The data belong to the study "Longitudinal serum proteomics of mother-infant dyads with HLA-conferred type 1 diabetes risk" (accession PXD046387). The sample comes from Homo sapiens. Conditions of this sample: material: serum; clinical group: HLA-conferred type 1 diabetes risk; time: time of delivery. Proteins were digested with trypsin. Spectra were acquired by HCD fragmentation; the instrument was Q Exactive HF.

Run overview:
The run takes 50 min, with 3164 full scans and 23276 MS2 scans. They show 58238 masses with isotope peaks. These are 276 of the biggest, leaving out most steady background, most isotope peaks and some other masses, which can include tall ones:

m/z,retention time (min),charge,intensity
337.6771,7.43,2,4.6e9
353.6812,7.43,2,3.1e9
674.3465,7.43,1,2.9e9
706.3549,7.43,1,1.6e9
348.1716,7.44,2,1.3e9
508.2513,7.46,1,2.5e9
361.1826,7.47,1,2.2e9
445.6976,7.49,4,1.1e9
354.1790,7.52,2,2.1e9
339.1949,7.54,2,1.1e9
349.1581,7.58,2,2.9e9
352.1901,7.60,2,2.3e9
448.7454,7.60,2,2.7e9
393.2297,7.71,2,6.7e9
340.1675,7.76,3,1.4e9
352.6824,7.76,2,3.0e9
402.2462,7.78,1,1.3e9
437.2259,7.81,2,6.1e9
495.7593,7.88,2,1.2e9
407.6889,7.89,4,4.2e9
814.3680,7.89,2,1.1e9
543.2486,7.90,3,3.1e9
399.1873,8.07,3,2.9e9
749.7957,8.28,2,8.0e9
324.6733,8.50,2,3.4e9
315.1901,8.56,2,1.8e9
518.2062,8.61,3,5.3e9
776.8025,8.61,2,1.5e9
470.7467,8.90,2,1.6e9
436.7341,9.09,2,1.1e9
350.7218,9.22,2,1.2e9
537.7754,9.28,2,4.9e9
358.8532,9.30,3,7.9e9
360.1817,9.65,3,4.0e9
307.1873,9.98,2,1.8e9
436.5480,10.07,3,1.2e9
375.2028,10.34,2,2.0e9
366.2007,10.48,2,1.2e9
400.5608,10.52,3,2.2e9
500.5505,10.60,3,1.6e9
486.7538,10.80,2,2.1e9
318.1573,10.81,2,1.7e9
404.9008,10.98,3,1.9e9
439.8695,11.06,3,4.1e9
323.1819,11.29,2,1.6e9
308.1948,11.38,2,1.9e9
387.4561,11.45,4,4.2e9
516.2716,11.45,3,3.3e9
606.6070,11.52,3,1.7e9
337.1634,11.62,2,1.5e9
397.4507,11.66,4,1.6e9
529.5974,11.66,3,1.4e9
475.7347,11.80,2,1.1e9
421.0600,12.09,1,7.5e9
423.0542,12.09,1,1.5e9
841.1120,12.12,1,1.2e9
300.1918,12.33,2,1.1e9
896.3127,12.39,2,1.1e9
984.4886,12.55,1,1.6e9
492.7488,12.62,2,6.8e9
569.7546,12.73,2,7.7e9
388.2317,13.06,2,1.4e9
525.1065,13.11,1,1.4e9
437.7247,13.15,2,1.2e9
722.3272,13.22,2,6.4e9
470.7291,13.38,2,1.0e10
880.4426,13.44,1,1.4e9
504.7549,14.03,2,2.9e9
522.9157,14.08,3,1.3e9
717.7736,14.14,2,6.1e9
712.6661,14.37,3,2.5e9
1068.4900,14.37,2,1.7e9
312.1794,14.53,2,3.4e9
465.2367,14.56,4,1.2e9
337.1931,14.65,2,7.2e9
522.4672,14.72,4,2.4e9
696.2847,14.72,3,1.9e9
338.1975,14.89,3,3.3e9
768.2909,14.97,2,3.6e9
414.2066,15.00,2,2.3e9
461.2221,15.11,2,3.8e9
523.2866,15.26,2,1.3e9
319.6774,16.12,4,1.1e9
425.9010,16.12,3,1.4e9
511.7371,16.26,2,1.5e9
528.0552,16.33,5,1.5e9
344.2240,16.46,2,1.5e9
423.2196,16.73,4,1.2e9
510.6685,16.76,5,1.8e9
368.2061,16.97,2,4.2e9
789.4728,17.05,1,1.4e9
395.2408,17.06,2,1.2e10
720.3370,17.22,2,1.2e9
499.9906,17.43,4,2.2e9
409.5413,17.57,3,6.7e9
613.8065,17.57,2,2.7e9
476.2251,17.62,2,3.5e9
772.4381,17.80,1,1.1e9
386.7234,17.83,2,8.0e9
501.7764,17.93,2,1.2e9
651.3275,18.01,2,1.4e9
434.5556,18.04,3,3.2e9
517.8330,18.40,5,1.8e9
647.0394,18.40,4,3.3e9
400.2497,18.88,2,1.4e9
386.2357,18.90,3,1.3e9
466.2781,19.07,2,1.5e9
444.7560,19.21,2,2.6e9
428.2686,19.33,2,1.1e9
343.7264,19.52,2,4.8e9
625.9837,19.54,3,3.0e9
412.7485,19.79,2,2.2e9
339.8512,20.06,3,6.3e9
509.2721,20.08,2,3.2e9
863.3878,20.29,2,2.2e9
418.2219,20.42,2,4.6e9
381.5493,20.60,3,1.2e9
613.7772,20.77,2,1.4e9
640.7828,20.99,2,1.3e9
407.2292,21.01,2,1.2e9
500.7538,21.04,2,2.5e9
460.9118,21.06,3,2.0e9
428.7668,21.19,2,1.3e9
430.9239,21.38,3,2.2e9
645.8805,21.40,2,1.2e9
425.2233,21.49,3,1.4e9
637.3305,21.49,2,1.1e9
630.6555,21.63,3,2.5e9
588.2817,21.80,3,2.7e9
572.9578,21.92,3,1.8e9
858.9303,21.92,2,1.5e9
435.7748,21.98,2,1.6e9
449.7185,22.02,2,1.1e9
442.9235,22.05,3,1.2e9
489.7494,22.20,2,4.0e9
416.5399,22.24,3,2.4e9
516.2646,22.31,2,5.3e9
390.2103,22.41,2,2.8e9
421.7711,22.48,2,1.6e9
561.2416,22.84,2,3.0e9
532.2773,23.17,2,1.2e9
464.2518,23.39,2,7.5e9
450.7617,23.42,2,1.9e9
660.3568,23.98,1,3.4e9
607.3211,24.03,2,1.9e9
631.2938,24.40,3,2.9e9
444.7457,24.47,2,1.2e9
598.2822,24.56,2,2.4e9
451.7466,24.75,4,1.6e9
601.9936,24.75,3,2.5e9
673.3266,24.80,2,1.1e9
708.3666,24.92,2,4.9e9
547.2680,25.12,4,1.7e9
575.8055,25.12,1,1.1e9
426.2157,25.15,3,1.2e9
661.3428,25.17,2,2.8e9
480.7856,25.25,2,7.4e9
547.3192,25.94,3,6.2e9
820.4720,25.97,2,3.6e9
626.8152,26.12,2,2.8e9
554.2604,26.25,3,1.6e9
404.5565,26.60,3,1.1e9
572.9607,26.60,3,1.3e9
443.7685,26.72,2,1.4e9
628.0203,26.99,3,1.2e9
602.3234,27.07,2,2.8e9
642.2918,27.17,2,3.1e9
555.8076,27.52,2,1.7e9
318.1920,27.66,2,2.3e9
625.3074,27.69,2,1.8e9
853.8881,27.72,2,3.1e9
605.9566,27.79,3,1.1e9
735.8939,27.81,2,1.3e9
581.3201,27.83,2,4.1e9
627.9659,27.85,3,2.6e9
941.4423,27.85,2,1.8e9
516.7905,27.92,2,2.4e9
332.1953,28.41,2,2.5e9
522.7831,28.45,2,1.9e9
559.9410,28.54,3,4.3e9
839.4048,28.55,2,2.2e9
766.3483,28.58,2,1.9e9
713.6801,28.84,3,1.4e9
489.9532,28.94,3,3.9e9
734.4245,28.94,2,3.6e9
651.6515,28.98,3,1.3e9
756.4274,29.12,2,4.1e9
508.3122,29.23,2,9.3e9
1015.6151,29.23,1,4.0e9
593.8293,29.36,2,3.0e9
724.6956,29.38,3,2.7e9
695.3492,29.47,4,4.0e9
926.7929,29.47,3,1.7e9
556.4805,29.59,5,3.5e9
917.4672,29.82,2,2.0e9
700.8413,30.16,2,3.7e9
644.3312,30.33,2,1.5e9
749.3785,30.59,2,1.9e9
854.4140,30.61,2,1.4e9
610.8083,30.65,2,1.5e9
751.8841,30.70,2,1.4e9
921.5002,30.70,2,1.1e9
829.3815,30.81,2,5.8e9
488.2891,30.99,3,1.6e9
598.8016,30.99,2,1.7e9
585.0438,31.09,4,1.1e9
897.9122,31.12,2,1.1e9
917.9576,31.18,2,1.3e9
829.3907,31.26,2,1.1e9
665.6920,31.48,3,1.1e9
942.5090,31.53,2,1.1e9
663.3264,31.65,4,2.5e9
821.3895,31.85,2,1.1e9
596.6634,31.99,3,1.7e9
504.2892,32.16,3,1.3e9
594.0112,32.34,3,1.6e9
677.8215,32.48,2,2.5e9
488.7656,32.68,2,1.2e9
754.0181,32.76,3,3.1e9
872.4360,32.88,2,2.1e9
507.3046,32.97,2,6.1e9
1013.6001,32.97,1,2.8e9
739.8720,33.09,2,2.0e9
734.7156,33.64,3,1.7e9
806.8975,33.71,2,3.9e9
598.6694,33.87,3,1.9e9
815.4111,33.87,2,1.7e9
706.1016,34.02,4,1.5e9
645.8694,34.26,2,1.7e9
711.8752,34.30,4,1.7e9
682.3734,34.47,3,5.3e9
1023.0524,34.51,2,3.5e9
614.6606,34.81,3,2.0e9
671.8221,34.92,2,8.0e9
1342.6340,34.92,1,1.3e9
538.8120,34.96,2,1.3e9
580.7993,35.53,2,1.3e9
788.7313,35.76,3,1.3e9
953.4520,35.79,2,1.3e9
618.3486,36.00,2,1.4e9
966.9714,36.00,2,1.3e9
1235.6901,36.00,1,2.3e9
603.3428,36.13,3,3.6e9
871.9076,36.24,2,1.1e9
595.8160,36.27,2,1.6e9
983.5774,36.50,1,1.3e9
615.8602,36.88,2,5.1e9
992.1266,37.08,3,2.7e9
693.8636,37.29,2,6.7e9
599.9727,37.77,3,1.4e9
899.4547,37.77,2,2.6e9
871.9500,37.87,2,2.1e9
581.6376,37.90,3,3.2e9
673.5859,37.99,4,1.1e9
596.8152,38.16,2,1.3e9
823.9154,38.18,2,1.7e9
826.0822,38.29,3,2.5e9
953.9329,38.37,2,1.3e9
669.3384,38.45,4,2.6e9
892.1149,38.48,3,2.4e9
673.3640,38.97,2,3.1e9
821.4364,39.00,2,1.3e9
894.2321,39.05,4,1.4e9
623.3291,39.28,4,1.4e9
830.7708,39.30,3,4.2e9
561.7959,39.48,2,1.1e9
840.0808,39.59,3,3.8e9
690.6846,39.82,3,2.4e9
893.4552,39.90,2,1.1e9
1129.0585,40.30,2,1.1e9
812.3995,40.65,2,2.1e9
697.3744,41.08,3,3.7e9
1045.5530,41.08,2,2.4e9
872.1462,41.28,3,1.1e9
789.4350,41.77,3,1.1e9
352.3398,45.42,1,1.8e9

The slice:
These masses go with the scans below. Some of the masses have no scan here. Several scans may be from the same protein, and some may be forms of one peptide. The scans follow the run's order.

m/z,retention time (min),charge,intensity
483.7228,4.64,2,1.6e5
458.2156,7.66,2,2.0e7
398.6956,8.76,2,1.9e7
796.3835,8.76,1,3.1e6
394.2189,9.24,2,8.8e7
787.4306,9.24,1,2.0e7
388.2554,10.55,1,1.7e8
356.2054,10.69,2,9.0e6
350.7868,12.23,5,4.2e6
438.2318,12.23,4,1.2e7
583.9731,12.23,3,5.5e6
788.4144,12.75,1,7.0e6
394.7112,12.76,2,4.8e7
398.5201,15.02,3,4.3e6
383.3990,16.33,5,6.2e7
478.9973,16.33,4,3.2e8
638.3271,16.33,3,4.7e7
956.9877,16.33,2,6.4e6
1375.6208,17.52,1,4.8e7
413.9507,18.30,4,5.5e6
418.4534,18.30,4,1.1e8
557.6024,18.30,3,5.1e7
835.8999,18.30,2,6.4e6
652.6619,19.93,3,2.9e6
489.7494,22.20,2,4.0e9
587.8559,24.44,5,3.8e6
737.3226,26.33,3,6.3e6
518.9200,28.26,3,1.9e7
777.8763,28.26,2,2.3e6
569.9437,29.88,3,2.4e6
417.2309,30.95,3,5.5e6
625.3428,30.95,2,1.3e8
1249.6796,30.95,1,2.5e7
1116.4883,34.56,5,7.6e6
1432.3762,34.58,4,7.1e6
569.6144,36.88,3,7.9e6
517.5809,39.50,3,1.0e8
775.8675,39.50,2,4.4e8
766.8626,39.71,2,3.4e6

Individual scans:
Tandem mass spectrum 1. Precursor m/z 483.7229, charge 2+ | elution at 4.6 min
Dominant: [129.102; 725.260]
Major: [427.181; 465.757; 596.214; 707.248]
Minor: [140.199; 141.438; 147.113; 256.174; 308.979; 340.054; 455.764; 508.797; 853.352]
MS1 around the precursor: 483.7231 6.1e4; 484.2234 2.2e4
Peptide call: LKEC(+57.02)C(+57.02)EK (confidence 0.90)
Protein: Albumin (ALB, P02768) (or a close relative)
Interpreted peaks: 129.102 (y1-H2O), 147.113 (y1), 427.181 (y6++), 596.214 (y4), 707.248 (y5-H2O), 725.260 (y5), 853.352 (y6)

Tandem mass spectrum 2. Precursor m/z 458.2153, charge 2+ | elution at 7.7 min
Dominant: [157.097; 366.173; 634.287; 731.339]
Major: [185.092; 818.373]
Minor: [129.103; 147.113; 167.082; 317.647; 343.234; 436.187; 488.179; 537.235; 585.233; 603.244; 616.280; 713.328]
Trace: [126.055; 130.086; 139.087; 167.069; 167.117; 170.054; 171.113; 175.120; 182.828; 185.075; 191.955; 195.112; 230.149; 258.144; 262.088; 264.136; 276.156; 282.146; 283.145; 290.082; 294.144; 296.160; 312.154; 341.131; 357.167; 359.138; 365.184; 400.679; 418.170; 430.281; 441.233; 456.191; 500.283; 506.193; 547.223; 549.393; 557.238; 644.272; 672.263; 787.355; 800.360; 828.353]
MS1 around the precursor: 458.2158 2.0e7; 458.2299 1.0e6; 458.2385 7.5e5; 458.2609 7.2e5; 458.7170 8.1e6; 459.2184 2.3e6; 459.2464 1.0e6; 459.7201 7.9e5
Peptide call: PSPPTC(+57.02)EK (confidence 0.99)
Protein: C4b-binding protein alpha chain (C4BPA, P04003)
Interpreted peaks: 129.103 (y1-H2O), 130.086 (y1-NH3), 147.113 (y1), 157.097 (a2), 167.082 (b2-H2O), 167.117 (internal PP-CO), 185.092 (b2), 195.112 (internal PP), 258.144 (y2-H2O), 262.088 (internal TC(+57.02)), 264.136 (b3-H2O), 276.156 (y2), 282.146 (b3), 290.082 (internal C(+57.02)E), 296.160 (internal PPT), 317.647 (y5++), 341.131 (internal PTC(+57.02)-H2O), 357.167 (y6-H2O++), 359.138 (internal PTC(+57.02)), 366.173 (y6++), 436.187 (y3), 456.191 (internal PPTC(+57.02)), 488.179 (internal PTC(+57.02)E), 537.235 (y4), 585.233 (internal PPTC(+57.02)E), 616.280 (y5-H2O), 634.287 (y5), 713.328 (y6-H2O), 731.339 (y6), 800.360 (y7-H2O), 818.373 (y7)

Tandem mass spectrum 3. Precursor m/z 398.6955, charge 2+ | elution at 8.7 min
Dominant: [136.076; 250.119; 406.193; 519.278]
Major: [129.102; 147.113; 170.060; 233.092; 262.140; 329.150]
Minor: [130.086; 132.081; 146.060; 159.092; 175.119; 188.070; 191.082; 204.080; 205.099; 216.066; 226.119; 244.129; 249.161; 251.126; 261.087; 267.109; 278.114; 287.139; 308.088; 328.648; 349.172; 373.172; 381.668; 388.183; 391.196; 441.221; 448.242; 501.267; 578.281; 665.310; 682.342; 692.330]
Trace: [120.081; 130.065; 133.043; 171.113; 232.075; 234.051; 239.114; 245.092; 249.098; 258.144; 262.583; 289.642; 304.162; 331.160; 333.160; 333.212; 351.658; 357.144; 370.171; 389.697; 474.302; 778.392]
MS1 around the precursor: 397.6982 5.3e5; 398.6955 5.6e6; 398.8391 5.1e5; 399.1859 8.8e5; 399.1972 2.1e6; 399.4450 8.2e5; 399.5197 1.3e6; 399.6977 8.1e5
Peptide call: NYIGSDK (confidence 0.99)
Protein: Serum amyloid A-1 protein (SAA1, P0DJI8) (or a close relative)
Interpreted peaks: 129.102 (y1-H2O), 130.086 (y1-NH3), 136.076 (Y immonium), 147.113 (y1), 171.113 (internal IG), 244.129 (y2-H2O), 250.119 (a2), 258.144 (internal IGS), 261.087 (b2-NH3), 262.140 (y2), 278.114 (b2), 331.160 (y3-H2O), 333.160 (y6-NH3++), 349.172 (y3), 373.172 (internal IGSD), 388.183 (y4-H2O), 391.196 (b3), 406.193 (y4), 501.267 (y5-H2O), 519.278 (y5), 665.310 (y6-NH3), 682.342 (y6)

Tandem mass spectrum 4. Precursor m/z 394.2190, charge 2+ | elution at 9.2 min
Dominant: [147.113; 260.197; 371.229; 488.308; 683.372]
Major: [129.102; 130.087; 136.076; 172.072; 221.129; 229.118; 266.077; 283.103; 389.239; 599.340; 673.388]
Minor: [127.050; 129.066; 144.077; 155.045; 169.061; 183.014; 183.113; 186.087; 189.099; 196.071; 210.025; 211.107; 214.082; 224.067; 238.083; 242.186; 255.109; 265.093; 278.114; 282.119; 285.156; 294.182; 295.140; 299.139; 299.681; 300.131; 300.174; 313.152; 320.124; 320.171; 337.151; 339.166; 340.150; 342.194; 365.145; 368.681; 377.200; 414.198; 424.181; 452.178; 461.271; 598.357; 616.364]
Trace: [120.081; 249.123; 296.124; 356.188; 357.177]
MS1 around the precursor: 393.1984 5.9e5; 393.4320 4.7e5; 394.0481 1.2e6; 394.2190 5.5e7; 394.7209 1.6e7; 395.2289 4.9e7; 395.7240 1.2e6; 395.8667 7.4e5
Peptide call: NGQVEIK (confidence 0.99)
Protein: C4b-binding protein alpha chain (C4BPA, P04003)
Interpreted peaks: 129.102 (y1-H2O), 130.087 (y1-NH3), 144.077 (a2), 147.113 (y1), 155.045 (b2-NH3), 172.072 (b2), 186.087 (internal GQ), 211.107 (internal VE-H2O), 229.118 (internal VE), 242.186 (y2-H2O), 260.197 (y2), 282.119 (b3-H2O), 283.103 (b3-NH3), 285.156 (internal GQV), 299.681 (y5-H2O++), 300.131 (b3), 300.174 (y5-NH3++), 339.166 (internal QVE-H2O), 357.177 (internal QVE), 371.229 (y3-H2O), 389.239 (y3), 414.198 (internal GQVE), 488.308 (y4), 598.357 (y5-H2O), 599.340 (y5-NH3), 616.364 (y5), 673.388 (y6)

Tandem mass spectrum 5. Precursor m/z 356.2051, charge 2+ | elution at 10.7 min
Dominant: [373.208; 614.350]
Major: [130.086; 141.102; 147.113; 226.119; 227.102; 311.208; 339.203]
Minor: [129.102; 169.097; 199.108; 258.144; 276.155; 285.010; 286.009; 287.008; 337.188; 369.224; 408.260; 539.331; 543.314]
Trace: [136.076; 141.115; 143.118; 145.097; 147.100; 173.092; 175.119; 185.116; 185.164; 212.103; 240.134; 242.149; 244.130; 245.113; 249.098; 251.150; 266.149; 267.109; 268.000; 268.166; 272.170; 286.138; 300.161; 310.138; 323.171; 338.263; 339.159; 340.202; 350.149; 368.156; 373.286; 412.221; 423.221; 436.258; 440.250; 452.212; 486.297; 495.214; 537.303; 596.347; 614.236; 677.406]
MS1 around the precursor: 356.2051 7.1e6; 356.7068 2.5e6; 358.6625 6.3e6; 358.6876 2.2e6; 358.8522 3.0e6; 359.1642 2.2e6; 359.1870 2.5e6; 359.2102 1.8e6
Peptide call: PAGLPEK (confidence 0.99)
Protein: Serum amyloid A-1 protein (SAA1, P0DJI8) (or a close relative)
Interpreted peaks: 129.102 (y1-H2O), 130.086 (y1-NH3), 141.102 (a2), 147.113 (y1), 169.097 (b2), 199.108 (internal PE-CO), 226.119 (b3), 227.102 (internal PE), 242.149 (internal AGL), 258.144 (y2-H2O), 268.166 (internal GLP), 276.155 (y2), 311.208 (a4), 339.203 (b4), 373.208 (y3), 408.260 (a5), 436.258 (b5), 486.297 (y4), 543.314 (y5), 614.350 (y6)

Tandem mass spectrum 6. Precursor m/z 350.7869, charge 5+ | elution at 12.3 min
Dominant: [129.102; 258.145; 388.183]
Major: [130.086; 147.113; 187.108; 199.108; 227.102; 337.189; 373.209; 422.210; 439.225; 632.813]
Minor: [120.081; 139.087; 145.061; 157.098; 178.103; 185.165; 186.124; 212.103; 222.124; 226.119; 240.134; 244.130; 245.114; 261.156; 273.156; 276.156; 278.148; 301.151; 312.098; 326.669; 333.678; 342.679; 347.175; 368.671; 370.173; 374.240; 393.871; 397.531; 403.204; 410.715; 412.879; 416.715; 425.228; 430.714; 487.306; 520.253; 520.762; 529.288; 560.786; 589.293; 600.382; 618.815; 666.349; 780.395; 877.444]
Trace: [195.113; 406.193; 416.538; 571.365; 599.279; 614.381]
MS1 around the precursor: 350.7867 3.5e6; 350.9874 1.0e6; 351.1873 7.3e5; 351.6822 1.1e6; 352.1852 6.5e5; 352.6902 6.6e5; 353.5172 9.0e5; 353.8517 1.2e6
Compared with scan 5, the neutral mass is about 1038.50 Da heavier. The peaks in common include that scan's y1, y2 and y3.
Peptide call: SGKDPNHFRPAGLPEK (confidence 0.99)
Protein: Serum amyloid A-1 protein (SAA1, P0DJI8)
Interpreted peaks: 120.081 (F immonium), 129.102 (y1-H2O), 130.086 (y1-NH3), 145.061 (b2), 147.113 (y1), 178.103 (y3-H2O++), 186.124 (internal GK), 187.108 (y3++), 199.108 (internal PE-CO), 212.103 (internal PN), 226.119 (internal PAG), 227.102 (internal PE), 244.130 (internal KD), 258.145 (y2-H2O), 273.156 (b3), 276.156 (y2), 301.151 (internal GKD), 347.175 (b9+++), 368.671 (b7++), 370.173 (b4-H2O), 373.209 (y3), 388.183 (b4), 403.204 (b11+++), 422.210 (b12+++), 520.253 (b9++), 599.279 (b6), 632.813 (b12++)

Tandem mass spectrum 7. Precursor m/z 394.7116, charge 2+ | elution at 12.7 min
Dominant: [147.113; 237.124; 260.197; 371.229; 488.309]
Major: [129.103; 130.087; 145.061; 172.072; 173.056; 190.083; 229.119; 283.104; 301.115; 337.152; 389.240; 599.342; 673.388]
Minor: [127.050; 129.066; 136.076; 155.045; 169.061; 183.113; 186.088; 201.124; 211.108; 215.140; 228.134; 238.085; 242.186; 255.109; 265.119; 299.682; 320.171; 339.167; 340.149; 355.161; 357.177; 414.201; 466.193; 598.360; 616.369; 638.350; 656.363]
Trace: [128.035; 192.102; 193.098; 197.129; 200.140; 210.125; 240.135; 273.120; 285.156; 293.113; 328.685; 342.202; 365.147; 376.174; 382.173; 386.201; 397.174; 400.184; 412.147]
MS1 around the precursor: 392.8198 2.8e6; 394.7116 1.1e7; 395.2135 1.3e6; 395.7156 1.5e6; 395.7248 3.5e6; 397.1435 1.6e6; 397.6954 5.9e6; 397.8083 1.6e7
Compared with scan 4, this peptide measures about 0.99 Da heavier. Shared peaks include that scan's y1, y2, y3, y4, y5 and y6. Shifted by that mass: that scan's b2 to 173.056, b3 to 301.115.
Peptide call: N(+0.98)GQVEIK (confidence 0.99)
Protein: C4b-binding protein alpha chain (C4BPA, P04003)
Interpreted peaks: 129.103 (y1-H2O), 130.087 (y1-NH3), 145.061 (a2), 147.113 (y1), 155.045 (b2-H2O), 173.056 (b2), 186.088 (internal GQ), 200.140 (internal QV-CO), 201.124 (internal VE-CO), 211.108 (internal VE-H2O), 228.134 (internal QV), 229.119 (internal VE), 242.186 (y2-H2O), 260.197 (y2), 273.120 (a3), 283.104 (b3-H2O), 285.156 (internal GQV), 299.682 (y5-H2O++), 301.115 (b3), 328.685 (y6-NH3++), 339.167 (internal QVE-H2O), 342.202 (internal VEI), 357.177 (internal QVE), 371.229 (y3-H2O), 382.173 (b4-H2O), 386.201 (p-NH3++), 389.240 (y3), 400.184 (b4), 414.201 (internal GQVE), 488.309 (y4), 598.360 (y5-H2O), 599.342 (y5-NH3), 616.369 (y5), 656.363 (y6-NH3), 673.388 (y6)

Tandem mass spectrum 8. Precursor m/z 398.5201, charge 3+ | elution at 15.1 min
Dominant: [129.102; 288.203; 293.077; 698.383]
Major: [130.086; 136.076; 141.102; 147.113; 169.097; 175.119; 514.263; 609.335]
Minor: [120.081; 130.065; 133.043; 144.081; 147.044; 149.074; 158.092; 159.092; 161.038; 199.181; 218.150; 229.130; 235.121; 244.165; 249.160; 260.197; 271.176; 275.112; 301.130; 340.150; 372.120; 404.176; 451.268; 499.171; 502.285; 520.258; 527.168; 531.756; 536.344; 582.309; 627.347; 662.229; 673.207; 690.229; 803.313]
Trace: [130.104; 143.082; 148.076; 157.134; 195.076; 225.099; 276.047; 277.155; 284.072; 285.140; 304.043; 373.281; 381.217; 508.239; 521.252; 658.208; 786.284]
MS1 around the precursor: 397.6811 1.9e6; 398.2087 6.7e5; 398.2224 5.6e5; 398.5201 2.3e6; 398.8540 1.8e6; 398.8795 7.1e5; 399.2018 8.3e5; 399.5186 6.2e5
Peptide call: MC(+57.02)NDHYILK (confidence 0.99)
Protein: C4b-binding protein beta chain (C4BPB, P20851)
Interpreted peaks: 129.102 (y1-H2O), 130.086 (y1-NH3), 130.104 (y1-H2O 13C), 133.043 (C(cam) immonium), 136.076 (Y immonium), 147.113 (y1), 260.197 (y2), 373.281 (y3), 531.756 (y8++), 536.344 (y4), 658.208 (b5)

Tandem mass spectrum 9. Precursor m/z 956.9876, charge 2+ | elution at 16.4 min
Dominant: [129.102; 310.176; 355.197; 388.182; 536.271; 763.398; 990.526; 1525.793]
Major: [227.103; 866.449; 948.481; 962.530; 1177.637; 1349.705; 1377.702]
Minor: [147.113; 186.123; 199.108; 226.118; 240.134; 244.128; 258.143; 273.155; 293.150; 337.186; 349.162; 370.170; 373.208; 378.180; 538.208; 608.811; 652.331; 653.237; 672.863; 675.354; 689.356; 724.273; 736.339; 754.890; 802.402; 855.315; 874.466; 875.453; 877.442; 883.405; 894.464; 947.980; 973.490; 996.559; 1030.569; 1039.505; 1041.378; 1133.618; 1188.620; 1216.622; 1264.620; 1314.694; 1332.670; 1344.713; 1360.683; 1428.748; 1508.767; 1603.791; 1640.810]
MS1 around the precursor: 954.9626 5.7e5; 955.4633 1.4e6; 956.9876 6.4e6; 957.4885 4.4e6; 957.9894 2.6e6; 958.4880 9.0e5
Relative to scan 6, the neutral mass is about 163.06 Da heavier. Recurring here: scan 6's b3 and b4. Shifted by that mass: scan 6's y1 to 310.176 (y2 here), y3 to 536.271 (y4 here).
Peptide call: SGKDPNHFRPAGLPEKY (confidence 0.99)
Protein: Serum amyloid A-1 protein (SAA1, P0DJI8)
Interpreted peaks: 186.123 (internal GK), 199.108 (internal PE-CO), 226.118 (internal PAG), 227.103 (internal PE), 240.134 (internal EK-H2O), 244.128 (internal KD), 258.143 (internal EK), 273.155 (b3), 293.150 (y2-NH3), 310.176 (y2), 337.186 (internal PEK-H2O), 349.162 (internal PNH), 355.197 (internal PEK), 370.170 (b4-H2O), 388.182 (b4), 536.271 (y4), 652.331 (internal PNHFR), 689.356 (b13++), 736.339 (b7), 754.890 (y13-NH3++), 763.398 (y13++), 802.402 (b15++), 866.449 (b16++), 874.466 (y8), 883.405 (b8), 947.980 (p-H2O++), 948.481 (p-NH3++), 1030.569 (y9), 1039.505 (b9), 1177.637 (y10), 1264.620 (b12), 1314.694 (y11), 1349.705 (a13), 1360.683 (b13-NH3), 1377.702 (b13), 1428.748 (y12), 1508.767 (y13-NH3), 1525.793 (y13), 1603.791 (b15), 1640.810 (y14)

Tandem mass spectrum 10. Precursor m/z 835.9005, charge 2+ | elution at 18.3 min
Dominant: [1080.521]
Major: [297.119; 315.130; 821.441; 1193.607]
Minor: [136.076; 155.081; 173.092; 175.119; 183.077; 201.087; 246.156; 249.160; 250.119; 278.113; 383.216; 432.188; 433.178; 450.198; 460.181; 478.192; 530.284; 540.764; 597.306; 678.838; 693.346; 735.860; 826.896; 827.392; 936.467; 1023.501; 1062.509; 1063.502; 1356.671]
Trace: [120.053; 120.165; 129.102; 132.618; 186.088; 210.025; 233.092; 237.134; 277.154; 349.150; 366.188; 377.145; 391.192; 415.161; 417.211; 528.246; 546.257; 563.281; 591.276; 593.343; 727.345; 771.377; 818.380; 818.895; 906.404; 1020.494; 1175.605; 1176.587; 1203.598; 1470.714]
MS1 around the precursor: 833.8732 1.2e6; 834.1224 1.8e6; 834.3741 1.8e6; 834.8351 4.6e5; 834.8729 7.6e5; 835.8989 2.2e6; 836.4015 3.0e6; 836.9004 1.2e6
Peptide call: EANYIGSDKYFHAR (confidence 0.99)
Protein: Serum amyloid A-1 protein (SAA1, P0DJI8) (or a close relative)
Interpreted peaks: 136.076 (Y immonium), 173.092 (a2), 175.119 (y1), 183.077 (b2-H2O), 186.088 (internal AN), 201.087 (b2), 246.156 (y2), 249.160 (internal YI-CO), 250.119 (internal NY-CO), 277.154 (internal YI), 278.113 (internal NY), 297.119 (b3-H2O), 315.130 (b3), 349.150 (internal ANY), 366.188 (y3-NH3), 383.216 (y3), 450.198 (a4), 460.181 (b4-H2O), 478.192 (b4), 530.284 (y4), 540.764 (y9++), 563.281 (a5), 591.276 (b5), 597.306 (y10++), 678.838 (y11++), 693.346 (y5), 727.345 (y12-NH3++), 735.860 (y12++), 771.377 (y13++), 821.441 (y6), 826.896 (p-H2O++), 827.392 (p-NH3++), 936.467 (y7), 1023.501 (y8), 1062.509 (y9-H2O), 1063.502 (y9-NH3), 1080.521 (y9), 1175.605 (y10-H2O), 1176.587 (y10-NH3), 1193.607 (y10), 1356.671 (y11), 1470.714 (y12)

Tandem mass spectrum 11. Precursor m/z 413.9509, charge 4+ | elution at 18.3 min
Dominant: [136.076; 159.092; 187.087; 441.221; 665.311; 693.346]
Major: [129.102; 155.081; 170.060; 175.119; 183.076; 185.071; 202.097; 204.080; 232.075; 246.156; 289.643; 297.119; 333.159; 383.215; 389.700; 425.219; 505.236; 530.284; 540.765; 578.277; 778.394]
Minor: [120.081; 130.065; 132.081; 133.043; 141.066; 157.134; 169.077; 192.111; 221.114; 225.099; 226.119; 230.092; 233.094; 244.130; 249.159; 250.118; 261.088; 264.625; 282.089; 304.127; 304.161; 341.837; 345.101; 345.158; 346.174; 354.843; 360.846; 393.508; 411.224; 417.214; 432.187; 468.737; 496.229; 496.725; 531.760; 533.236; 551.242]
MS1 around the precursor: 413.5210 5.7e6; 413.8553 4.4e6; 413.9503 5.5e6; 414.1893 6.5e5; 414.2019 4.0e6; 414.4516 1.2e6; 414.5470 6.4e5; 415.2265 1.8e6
Compared with scan 10, the neutral mass is about 18.01 Da lighter. Recurring here: that scan's y1, y2, y3, y4, y5 and y9++. Moved by the same mass: that scan's b2 to 183.076, b3 to 297.119.
Peptide call: (-18.01)-EANYIGSDKYFHAR (confidence 0.65)
Protein: Serum amyloid A-1 protein (SAA1, P0DJI8) (or a close relative), if the peptide is right
Interpreted peaks: 120.081 (F immonium), 136.076 (Y immonium), 155.081 (a2), 175.119 (y1), 183.076 (b2), 192.111 (y3++), 246.156 (y2), 297.119 (b3), 341.837 (y8+++), 360.846 (y9+++), 383.215 (y3), 411.224 (y6++), 468.737 (y7++), 530.284 (y4), 531.760 (y9-H2O++), 540.765 (y9++), 693.346 (y5)

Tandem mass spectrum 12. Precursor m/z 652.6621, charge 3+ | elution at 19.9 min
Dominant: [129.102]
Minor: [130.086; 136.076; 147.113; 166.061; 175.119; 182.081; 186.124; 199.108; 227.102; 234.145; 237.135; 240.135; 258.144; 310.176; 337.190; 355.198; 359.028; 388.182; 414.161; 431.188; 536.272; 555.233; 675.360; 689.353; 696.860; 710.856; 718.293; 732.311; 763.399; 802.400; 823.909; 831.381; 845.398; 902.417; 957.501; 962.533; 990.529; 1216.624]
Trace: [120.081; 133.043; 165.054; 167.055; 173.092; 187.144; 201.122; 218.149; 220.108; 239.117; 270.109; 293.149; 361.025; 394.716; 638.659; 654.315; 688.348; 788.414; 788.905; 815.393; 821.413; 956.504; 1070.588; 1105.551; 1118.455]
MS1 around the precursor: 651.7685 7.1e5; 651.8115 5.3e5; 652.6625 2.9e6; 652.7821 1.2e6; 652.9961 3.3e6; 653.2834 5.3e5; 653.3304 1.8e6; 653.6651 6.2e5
Peptide call: (+43.01)-SGKDPNHFRPAGLPEKY (confidence 0.35)
Protein: Serum amyloid A-1 protein (SAA1, P0DJI8), if the peptide is right
Interpreted peaks: 120.081 (F immonium), 136.076 (Y immonium), 182.081 (y1), 293.149 (y2-NH3), 310.176 (y2), 355.198 (internal PEK), 414.161 (b4-NH3), 431.188 (b4), 536.272 (y4), 654.315 (b12++), 689.353 (y6-NH3), 710.856 (b13++), 763.399 (y13++), 815.393 (b15-NH3++), 823.909 (b15++)

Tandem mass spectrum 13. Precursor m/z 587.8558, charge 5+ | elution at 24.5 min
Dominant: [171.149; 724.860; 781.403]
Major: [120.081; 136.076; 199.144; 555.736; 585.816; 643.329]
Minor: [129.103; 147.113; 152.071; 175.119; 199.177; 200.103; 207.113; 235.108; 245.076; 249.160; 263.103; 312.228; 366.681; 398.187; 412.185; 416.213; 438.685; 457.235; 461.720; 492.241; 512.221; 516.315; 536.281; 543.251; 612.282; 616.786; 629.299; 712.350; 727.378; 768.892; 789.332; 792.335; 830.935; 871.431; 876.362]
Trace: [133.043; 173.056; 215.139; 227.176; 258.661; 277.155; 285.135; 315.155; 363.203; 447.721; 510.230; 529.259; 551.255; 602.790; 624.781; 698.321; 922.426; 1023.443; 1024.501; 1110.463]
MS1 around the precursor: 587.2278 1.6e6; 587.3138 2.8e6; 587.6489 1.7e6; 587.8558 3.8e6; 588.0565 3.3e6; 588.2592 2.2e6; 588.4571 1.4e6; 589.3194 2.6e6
Peptide call: unassigned

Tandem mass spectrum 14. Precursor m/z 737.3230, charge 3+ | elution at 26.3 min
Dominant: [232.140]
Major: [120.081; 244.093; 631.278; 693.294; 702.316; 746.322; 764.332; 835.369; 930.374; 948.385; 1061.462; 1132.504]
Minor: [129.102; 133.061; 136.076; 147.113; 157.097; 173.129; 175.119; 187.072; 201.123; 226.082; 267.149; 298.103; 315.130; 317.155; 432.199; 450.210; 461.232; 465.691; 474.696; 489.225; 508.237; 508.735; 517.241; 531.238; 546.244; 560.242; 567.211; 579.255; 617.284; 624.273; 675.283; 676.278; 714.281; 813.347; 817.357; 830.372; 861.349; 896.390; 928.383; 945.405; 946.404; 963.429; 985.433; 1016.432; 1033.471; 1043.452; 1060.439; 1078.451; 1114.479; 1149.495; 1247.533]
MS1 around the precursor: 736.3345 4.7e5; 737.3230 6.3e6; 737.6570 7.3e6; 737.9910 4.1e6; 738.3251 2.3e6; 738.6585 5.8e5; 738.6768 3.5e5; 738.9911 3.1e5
Peptide call: FFGHGAEDSLADQAANEW(+31.99)GR (confidence 0.90)
Protein: Serum amyloid A-1 protein (SAA1, P0DJI8)
Interpreted peaks: 120.081 (F immonium), 173.129 (internal SL-CO), 175.119 (y1), 187.072 (internal AD), 201.123 (internal SL), 232.140 (y2), 244.093 (internal DQ), 267.149 (a2), 315.130 (internal ADQ), 432.199 (y3-H2O), 450.210 (y3), 461.232 (a4), 465.691 (b9-H2O++), 474.696 (b9++), 489.225 (b4), 531.238 (b10++), 546.244 (b5), 579.255 (y4), 617.284 (b6), 624.273 (b12++), 675.283 (y5-H2O), 693.294 (y5), 746.322 (b7), 764.332 (y6), 817.357 (y7-H2O), 835.369 (y7), 861.349 (b8), 930.374 (b9-H2O), 946.404 (y8-NH3), 948.385 (b9), 963.429 (y8), 1033.471 (a10), 1043.452 (b10-H2O), 1060.439 (y9-H2O), 1061.462 (b10), 1078.451 (y9), 1132.504 (b11), 1149.495 (y10), 1247.533 (b12)

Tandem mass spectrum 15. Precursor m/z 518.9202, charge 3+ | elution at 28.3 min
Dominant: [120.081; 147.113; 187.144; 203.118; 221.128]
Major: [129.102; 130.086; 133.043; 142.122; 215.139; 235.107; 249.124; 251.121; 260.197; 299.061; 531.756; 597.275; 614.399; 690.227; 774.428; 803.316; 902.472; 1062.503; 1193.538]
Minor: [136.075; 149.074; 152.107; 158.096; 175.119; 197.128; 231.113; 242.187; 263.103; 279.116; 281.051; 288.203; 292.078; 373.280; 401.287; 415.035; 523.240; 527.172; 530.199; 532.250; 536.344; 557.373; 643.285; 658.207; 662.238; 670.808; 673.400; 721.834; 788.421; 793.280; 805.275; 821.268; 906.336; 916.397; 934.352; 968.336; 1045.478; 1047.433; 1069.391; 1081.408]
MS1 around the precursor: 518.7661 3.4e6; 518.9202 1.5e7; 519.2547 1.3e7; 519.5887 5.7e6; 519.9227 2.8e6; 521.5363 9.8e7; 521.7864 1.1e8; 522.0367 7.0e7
Against scan 8, this peptide measures about 361.20 Da heavier. The peaks in common include scan 8's y1, y2, y3, y4 and y8++.
Peptide call: ITFMC(+57.02)NDHYILK (confidence 0.99)
Protein: C4b-binding protein beta chain (C4BPB, P20851)
Interpreted peaks: 120.081 (F immonium), 129.102 (y1-H2O), 130.086 (y1-NH3), 133.043 (C(cam) immonium), 136.075 (Y immonium), 147.113 (y1), 187.144 (y3++), 197.128 (b2-H2O), 215.139 (b2), 221.128 (internal TF-CO), 231.113 (internal TF-H2O), 242.187 (y2-H2O), 249.124 (internal TF), 251.121 (internal FM-CO), 260.197 (y2), 279.116 (internal FM), 292.078 (internal MC(+57.02)), 373.280 (y3), 523.240 (y8-NH3++), 530.199 (internal NDHY), 531.756 (y8++), 536.344 (y4), 597.275 (y9++), 670.808 (y10++), 673.400 (y5), 902.472 (y7), 1045.478 (y8-NH3), 1062.503 (y8), 1193.538 (y9)

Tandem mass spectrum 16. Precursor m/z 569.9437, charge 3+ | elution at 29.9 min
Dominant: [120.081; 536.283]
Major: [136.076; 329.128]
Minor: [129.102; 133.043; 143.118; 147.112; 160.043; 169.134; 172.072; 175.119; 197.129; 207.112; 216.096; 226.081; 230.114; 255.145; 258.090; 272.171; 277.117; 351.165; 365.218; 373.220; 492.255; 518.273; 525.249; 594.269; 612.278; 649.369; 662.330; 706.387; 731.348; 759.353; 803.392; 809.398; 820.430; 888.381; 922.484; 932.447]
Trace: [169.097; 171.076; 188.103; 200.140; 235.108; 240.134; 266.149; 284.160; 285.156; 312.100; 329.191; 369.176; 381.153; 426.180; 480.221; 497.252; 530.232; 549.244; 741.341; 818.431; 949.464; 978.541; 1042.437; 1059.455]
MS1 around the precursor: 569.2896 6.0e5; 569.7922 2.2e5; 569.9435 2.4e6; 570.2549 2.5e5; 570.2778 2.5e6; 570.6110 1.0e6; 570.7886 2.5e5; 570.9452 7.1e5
Peptide call: C(+57.02)PAPVSFENGIYTPR (confidence 0.99)
Protein: Complement C2 (C2, P06681)
Interpreted peaks: 120.081 (F immonium), 133.043 (a1), 136.076 (Y immonium), 169.097 (internal PA), 169.134 (internal PV-CO), 172.072 (internal NG), 175.119 (y1), 197.129 (internal PV), 207.112 (internal SF-CO), 235.108 (internal SF), 255.145 (y2-NH3), 258.090 (b2), 266.149 (internal PAP), 272.171 (y2), 277.117 (internal FE), 284.160 (internal PVS), 285.156 (internal NGI), 329.128 (b3), 365.218 (internal PAPV), 373.220 (y3), 426.180 (b4), 497.252 (a5), 518.273 (y4-H2O), 525.249 (b5), 536.283 (y4), 594.269 (b6-H2O), 612.278 (b6), 649.369 (y5), 706.387 (y6), 741.341 (b7-H2O), 759.353 (b7), 820.430 (y7), 932.447 (y8-NH3), 949.464 (y8), 1042.437 (b10-NH3), 1059.455 (b10)

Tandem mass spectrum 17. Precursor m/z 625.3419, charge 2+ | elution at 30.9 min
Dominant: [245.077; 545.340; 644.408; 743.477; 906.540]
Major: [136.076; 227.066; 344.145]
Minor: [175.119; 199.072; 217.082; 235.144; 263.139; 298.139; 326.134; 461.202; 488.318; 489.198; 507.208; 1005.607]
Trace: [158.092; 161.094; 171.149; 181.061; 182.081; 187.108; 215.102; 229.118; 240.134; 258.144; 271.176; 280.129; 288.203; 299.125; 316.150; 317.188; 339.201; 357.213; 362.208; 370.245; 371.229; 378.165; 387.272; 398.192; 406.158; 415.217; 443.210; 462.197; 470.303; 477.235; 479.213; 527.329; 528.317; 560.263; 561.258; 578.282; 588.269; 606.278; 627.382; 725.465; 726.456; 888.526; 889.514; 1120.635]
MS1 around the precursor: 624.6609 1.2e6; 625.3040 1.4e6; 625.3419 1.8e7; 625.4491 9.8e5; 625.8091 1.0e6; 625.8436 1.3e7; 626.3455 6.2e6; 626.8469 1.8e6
Peptide call: EDVYVVGTVLR (confidence 0.99)
Protein: C4b-binding protein alpha chain (C4BPA, P04003)
Interpreted peaks: 136.076 (Y immonium), 158.092 (y1-NH3), 175.119 (y1), 187.108 (internal DV-CO), 215.102 (internal DV), 217.082 (a2), 227.066 (b2-H2O), 235.144 (internal VY-CO), 240.134 (internal VGT-H2O), 245.077 (b2), 258.144 (internal VGT), 263.139 (internal VY), 271.176 (y2-NH3), 288.203 (y2), 316.150 (a3), 326.134 (b3-H2O), 344.145 (b3), 357.213 (internal VVGT), 362.208 (internal VYV), 370.245 (y3-NH3), 371.229 (internal GTVL), 378.165 (internal DVY), 387.272 (y3), 477.235 (internal DVYV), 479.213 (a4), 488.318 (y4), 489.198 (b4-H2O), 507.208 (b4), 527.329 (y5-H2O), 528.317 (y5-NH3), 545.340 (y5), 578.282 (a5), 588.269 (b5-H2O), 606.278 (b5), 627.382 (y6-NH3), 644.408 (y6), 725.465 (y7-H2O), 726.456 (y7-NH3), 743.477 (y7), 888.526 (y8-H2O), 889.514 (y8-NH3), 906.540 (y8), 1005.607 (y9), 1120.635 (y10)

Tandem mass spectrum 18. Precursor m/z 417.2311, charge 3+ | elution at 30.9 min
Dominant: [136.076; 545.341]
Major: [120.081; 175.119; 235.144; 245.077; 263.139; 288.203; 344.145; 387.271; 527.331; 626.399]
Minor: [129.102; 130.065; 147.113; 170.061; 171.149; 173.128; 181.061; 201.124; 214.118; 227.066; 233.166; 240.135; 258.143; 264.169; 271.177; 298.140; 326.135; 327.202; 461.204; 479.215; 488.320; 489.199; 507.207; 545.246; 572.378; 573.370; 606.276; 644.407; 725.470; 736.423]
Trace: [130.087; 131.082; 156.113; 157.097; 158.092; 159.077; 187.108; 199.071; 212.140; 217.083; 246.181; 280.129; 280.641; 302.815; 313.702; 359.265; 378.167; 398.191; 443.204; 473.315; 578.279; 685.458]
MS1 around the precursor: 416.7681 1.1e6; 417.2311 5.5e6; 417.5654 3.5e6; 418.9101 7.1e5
Same neutral mass as scan 17, in a different charge state and at about the same time. Recurring here: scan 17's b4, b5, y1, y2, y3, y4, y5 and y6.
Peptide call: EDVYVVGTVLR (confidence 0.99)
Protein: C4b-binding protein alpha chain (C4BPA, P04003)
Interpreted peaks: 129.102 (internal VG-CO), 131.082 (internal GT-CO), 136.076 (Y immonium), 157.097 (internal VG), 158.092 (y1-NH3), 159.077 (internal GT), 173.128 (internal TV-CO), 175.119 (y1), 201.124 (internal TV), 217.083 (a2), 227.066 (b2-H2O), 235.144 (internal VY-CO), 240.135 (internal VGT-H2O), 245.077 (b2), 258.143 (internal VGT), 263.139 (internal VY), 264.169 (y5-H2O++), 271.177 (y2-NH3), 288.203 (y2), 313.702 (y6-H2O++), 326.135 (b3-H2O), 344.145 (b3), 378.167 (internal DVY), 387.271 (y3), 479.215 (a4), 488.320 (y4), 489.199 (b4-H2O), 507.207 (b4), 527.331 (y5-H2O), 545.341 (y5), 578.279 (a5), 606.276 (b5), 626.399 (y6-H2O), 644.407 (y6), 725.470 (y7-H2O)

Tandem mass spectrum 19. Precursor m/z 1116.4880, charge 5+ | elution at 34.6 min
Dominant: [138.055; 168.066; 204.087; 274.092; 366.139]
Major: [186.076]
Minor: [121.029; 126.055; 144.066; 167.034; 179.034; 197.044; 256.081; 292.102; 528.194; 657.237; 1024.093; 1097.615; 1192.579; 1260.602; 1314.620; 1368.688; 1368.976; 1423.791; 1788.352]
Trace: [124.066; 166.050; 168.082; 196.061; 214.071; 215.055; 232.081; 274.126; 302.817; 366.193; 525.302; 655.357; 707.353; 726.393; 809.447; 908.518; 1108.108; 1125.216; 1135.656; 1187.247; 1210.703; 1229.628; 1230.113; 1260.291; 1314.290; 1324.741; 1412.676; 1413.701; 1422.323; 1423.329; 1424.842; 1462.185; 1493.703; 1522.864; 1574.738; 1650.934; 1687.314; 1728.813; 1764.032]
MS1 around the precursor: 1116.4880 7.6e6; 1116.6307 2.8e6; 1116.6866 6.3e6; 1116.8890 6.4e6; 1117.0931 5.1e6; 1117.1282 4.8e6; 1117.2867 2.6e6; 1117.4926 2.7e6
Peptide call: no peptide assigned

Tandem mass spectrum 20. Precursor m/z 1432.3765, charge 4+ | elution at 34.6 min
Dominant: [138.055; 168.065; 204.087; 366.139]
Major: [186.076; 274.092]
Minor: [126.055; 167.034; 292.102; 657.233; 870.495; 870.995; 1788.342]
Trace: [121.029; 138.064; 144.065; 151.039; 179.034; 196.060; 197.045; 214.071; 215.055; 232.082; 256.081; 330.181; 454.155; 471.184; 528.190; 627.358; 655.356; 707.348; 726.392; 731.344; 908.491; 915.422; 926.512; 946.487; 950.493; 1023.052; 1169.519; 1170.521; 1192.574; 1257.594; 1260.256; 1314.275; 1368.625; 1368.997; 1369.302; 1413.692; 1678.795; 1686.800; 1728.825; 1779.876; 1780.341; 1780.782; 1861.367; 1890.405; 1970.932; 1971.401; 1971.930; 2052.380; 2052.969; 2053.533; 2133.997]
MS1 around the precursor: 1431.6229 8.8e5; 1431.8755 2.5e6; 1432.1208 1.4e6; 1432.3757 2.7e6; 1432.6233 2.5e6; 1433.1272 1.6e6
Peptide call: FSLLGHASISC(+57.02)TVENETIGVWRPSPPTC(+57.02)EK carrying about 2353 Da of N-glycan of unsettled composition, taking the precursor as the M+1 isotope peak (confidence 0.90)
Protein: C4b-binding protein alpha chain (C4BPA, P04003)
Interpreted peaks: 138.055 (HexNAc fragment), 144.065 (HexNAc fragment), 168.065 (HexNAc-2H2O), 186.076 (HexNAc-H2O), 204.087 (HexNAc), 330.181 (b3-H2O), 366.139 (HexHexNAc), 528.190 (Hex2HexNAc), 627.358 (a6), 655.356 (b6), 707.348 (y12++), 726.392 (b7), 731.344 (y6), 908.491 (b9-H2O), 915.422 (y8), 926.512 (b9), 1192.574 (Y1+++), 1257.594 (y10), 1260.256 (Y2+++), 1314.275 (Y3+++), 1413.692 (y12), 1788.342 (Y1++), 1970.932 (Y3++)

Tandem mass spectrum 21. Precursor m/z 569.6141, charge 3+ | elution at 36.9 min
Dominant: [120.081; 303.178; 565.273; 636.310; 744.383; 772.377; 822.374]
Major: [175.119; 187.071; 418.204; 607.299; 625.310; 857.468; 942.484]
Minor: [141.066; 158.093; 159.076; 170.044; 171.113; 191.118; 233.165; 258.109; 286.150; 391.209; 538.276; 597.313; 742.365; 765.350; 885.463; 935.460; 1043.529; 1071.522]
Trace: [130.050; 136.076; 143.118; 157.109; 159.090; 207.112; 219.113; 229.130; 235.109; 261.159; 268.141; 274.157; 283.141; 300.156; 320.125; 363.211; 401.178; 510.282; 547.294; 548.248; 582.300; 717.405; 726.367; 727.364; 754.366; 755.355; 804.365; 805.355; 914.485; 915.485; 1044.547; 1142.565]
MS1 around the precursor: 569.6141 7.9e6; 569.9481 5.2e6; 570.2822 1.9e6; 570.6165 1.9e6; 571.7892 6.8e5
Peptide call: RSFFSFLGEAFDGAR (confidence 0.99)
Protein: Serum amyloid A-1 protein (SAA1, P0DJI8) (or a close relative)
Interpreted peaks: 120.081 (F immonium), 143.118 (internal LG-CO), 157.109 (y1-H2O), 158.093 (y1-NH3), 159.076 (internal GE-CO), 171.113 (internal LG), 175.119 (y1), 187.071 (internal GE), 191.118 (internal AF-CO), 207.112 (internal SF-CO), 219.113 (internal AF), 229.130 (y2-NH3), 233.165 (internal FL-CO), 235.109 (internal SF), 258.109 (internal GEA), 261.159 (internal FL), 283.141 (y5++), 286.150 (y3-NH3), 300.156 (internal LGE), 303.178 (y3), 320.125 (internal FDG), 363.211 (a3), 391.209 (b3), 401.178 (y4-NH3), 418.204 (y4), 510.282 (a4), 538.276 (b4), 548.248 (y5-NH3), 565.273 (y5), 597.313 (a5), 607.299 (b5-H2O), 625.310 (b5), 636.310 (y6), 744.383 (a6), 754.366 (b6-H2O), 755.355 (b6-NH3), 765.350 (y7), 772.377 (b6), 804.365 (y8-H2O), 805.355 (y8-NH3), 822.374 (y8), 857.468 (a7), 885.463 (b7), 914.485 (a8), 915.485 (a8 13C), 935.460 (y9), 942.484 (b8), 1043.529 (a9), 1071.522 (b9), 1142.565 (b10)

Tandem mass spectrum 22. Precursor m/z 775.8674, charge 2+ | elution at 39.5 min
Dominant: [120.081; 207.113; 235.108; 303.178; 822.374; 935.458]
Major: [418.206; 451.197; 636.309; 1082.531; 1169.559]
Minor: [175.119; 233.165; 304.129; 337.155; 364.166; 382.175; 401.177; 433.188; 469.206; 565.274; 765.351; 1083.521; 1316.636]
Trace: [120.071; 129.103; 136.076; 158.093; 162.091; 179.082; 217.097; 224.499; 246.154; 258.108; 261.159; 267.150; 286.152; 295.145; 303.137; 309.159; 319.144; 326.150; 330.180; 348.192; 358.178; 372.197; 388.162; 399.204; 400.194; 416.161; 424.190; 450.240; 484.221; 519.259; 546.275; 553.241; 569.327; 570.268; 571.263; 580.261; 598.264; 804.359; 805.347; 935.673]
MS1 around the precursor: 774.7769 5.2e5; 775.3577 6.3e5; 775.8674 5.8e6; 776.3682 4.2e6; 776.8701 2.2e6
Against scan 21, the neutral mass is about 156.10 Da lighter. Recurring here: scan 21's y1, y3, y4, y5, y6, y7, y8 and y9. Moved by the same mass: that scan's b3 to 235.108 (b2 here), b4 to 382.175 (b3 here), b5 to 469.206 (b4 here).
Peptide call: SFFSFLGEAFDGAR (confidence 0.99)
Protein: Serum amyloid A-1 protein (SAA1, P0DJI8) (or a close relative)
Interpreted peaks: 120.081 (F immonium), 158.093 (y1-NH3), 175.119 (y1), 207.113 (a2), 217.097 (b2-H2O), 233.165 (internal FL-CO), 235.108 (b2), 246.154 (y2), 258.108 (internal GEA), 261.159 (internal FL), 267.150 (internal FF-CO), 286.152 (y3-NH3), 295.145 (internal FF), 303.178 (y3), 330.180 (internal SFL-H2O), 348.192 (internal SFL), 364.166 (b3-H2O), 382.175 (b3), 400.194 (y4-H2O), 401.177 (y4-NH3), 418.206 (y4), 451.197 (b4-H2O), 469.206 (b4), 565.274 (y5), 598.264 (b5-H2O), 636.309 (y6), 765.351 (y7), 804.359 (y8-H2O), 805.347 (y8-NH3), 822.374 (y8), 935.458 (y9), 1082.531 (y10), 1169.559 (y11), 1316.636 (y12)

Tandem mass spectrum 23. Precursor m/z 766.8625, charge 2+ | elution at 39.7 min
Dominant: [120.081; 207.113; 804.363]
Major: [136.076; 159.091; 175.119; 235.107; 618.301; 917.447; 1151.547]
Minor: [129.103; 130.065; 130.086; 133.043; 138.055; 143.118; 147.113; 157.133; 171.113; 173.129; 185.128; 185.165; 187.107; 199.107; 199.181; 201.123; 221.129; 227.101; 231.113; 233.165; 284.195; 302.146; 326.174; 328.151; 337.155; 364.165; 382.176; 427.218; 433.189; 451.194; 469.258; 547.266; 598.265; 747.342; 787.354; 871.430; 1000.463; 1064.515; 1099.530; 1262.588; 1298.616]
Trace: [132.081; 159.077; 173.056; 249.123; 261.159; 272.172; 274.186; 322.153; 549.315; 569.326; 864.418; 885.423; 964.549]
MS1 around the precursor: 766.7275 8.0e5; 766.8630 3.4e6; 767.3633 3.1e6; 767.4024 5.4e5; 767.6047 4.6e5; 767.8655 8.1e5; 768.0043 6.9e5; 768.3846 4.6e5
Relative to scan 22, this peptide measures about 18.01 Da lighter. The peaks in common include scan 22's b2, b3 and y1. Moved by the same mass: that scan's y5 to 547.266, y6 to 618.301, y7 to 747.342, y8 to 804.363, y9 to 917.447.
Peptide call: SFFSFLGEAFD(-18.01)GAR (confidence 0.85)
Protein: Serum amyloid A-1 protein (SAA1, P0DJI8) (or a close relative)
Interpreted peaks: 120.081 (F immonium), 143.118 (internal LG-CO), 171.113 (internal LG), 175.119 (y1), 207.113 (a2), 233.165 (internal FL-CO), 235.107 (b2), 261.159 (internal FL), 364.165 (b3-H2O), 382.176 (b3), 451.194 (b4-H2O), 547.266 (y5), 598.265 (b5-H2O), 618.301 (y6), 747.342 (y7), 804.363 (y8), 917.447 (y9), 1064.515 (y10), 1151.547 (y11), 1298.616 (y12)

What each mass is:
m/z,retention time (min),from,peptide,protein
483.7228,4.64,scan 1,LKEC(+57.02)C(+57.02)EK,ALB (or a close relative)
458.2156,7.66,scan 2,PSPPTC(+57.02)EK,C4BPA
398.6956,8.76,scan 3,NYIGSDK,SAA1 (or a close relative)
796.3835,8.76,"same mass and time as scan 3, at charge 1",NYIGSDK,SAA1 (or a close relative)
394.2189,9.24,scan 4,NGQVEIK,C4BPA
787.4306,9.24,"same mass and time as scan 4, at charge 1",NGQVEIK,C4BPA
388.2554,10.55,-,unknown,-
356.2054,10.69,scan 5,PAGLPEK,SAA1 (or a close relative)
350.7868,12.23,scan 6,SGKDPNHFRPAGLPEK,SAA1
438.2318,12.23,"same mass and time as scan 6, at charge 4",SGKDPNHFRPAGLPEK,SAA1
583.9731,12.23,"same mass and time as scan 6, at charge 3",SGKDPNHFRPAGLPEK,SAA1
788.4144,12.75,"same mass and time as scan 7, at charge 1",N(+0.98)GQVEIK,C4BPA
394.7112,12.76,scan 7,N(+0.98)GQVEIK,C4BPA
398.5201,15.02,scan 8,MC(+57.02)NDHYILK,C4BPB
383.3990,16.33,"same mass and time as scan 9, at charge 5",SGKDPNHFRPAGLPEKY,SAA1
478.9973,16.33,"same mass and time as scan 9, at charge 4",SGKDPNHFRPAGLPEKY,SAA1
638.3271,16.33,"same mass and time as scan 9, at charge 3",SGKDPNHFRPAGLPEKY,SAA1
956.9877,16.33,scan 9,SGKDPNHFRPAGLPEKY,SAA1
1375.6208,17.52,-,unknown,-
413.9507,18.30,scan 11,(-18.01)-EANYIGSDKYFHAR (uncertain),"SAA1 (or a close relative), if the peptide is right"
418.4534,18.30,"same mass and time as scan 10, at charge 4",EANYIGSDKYFHAR,SAA1 (or a close relative)
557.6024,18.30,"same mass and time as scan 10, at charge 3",EANYIGSDKYFHAR,SAA1 (or a close relative)
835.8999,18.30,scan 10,EANYIGSDKYFHAR,SAA1 (or a close relative)
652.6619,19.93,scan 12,(+43.01)-SGKDPNHFRPAGLPEKY (only a guess),"SAA1, if the peptide is right"
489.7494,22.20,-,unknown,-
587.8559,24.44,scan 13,unknown,-
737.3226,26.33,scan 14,FFGHGAEDSLADQAANEW(+31.99)GR,SAA1
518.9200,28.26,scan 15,ITFMC(+57.02)NDHYILK,C4BPB
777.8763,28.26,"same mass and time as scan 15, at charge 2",ITFMC(+57.02)NDHYILK,C4BPB
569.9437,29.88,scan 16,C(+57.02)PAPVSFENGIYTPR,C2
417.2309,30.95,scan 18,EDVYVVGTVLR,C4BPA
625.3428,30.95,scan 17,EDVYVVGTVLR,C4BPA
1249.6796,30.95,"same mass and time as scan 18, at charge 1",EDVYVVGTVLR,C4BPA
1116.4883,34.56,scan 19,unknown,-
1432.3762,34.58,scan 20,"FSLLGHASISC(+57.02)TVENETIGVWRPSPPTC(+57.02)EK, glycosylated (about 2353 Da of glycan, composition uncertain), taking the precursor as the M+1 isotope peak",C4BPA
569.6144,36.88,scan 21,RSFFSFLGEAFDGAR,SAA1 (or a close relative)
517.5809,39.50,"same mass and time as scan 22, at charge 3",SFFSFLGEAFDGAR,SAA1 (or a close relative)
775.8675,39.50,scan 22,SFFSFLGEAFDGAR,SAA1 (or a close relative)
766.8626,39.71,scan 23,SFFSFLGEAFD(-18.01)GAR,SAA1 (or a close relative)

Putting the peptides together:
- Scans 2, 4, 7, 17, 18 and 20: 4 peptides of C4b-binding protein alpha chain (C4BPA, P04003). These scans cover residues 121-127, 207-236 and 319-329 of its 597 residues.
- Scans 3, 5, 6, 9, 10, 14, 21, 22 and 23: 8 peptides of Serum amyloid A-1 protein (SAA1, P0DJI8). These scans cover residues 19-33, 44-57 and 86-122 of its 122 residues. 5 of the peptides could also come from a close relative. Scans 11 and 12 may belong here too.
- Scans 8 and 15: 2 peptides of C4b-binding protein beta chain (C4BPB, P20851). These scans cover residues 103-114 of its 252 residues.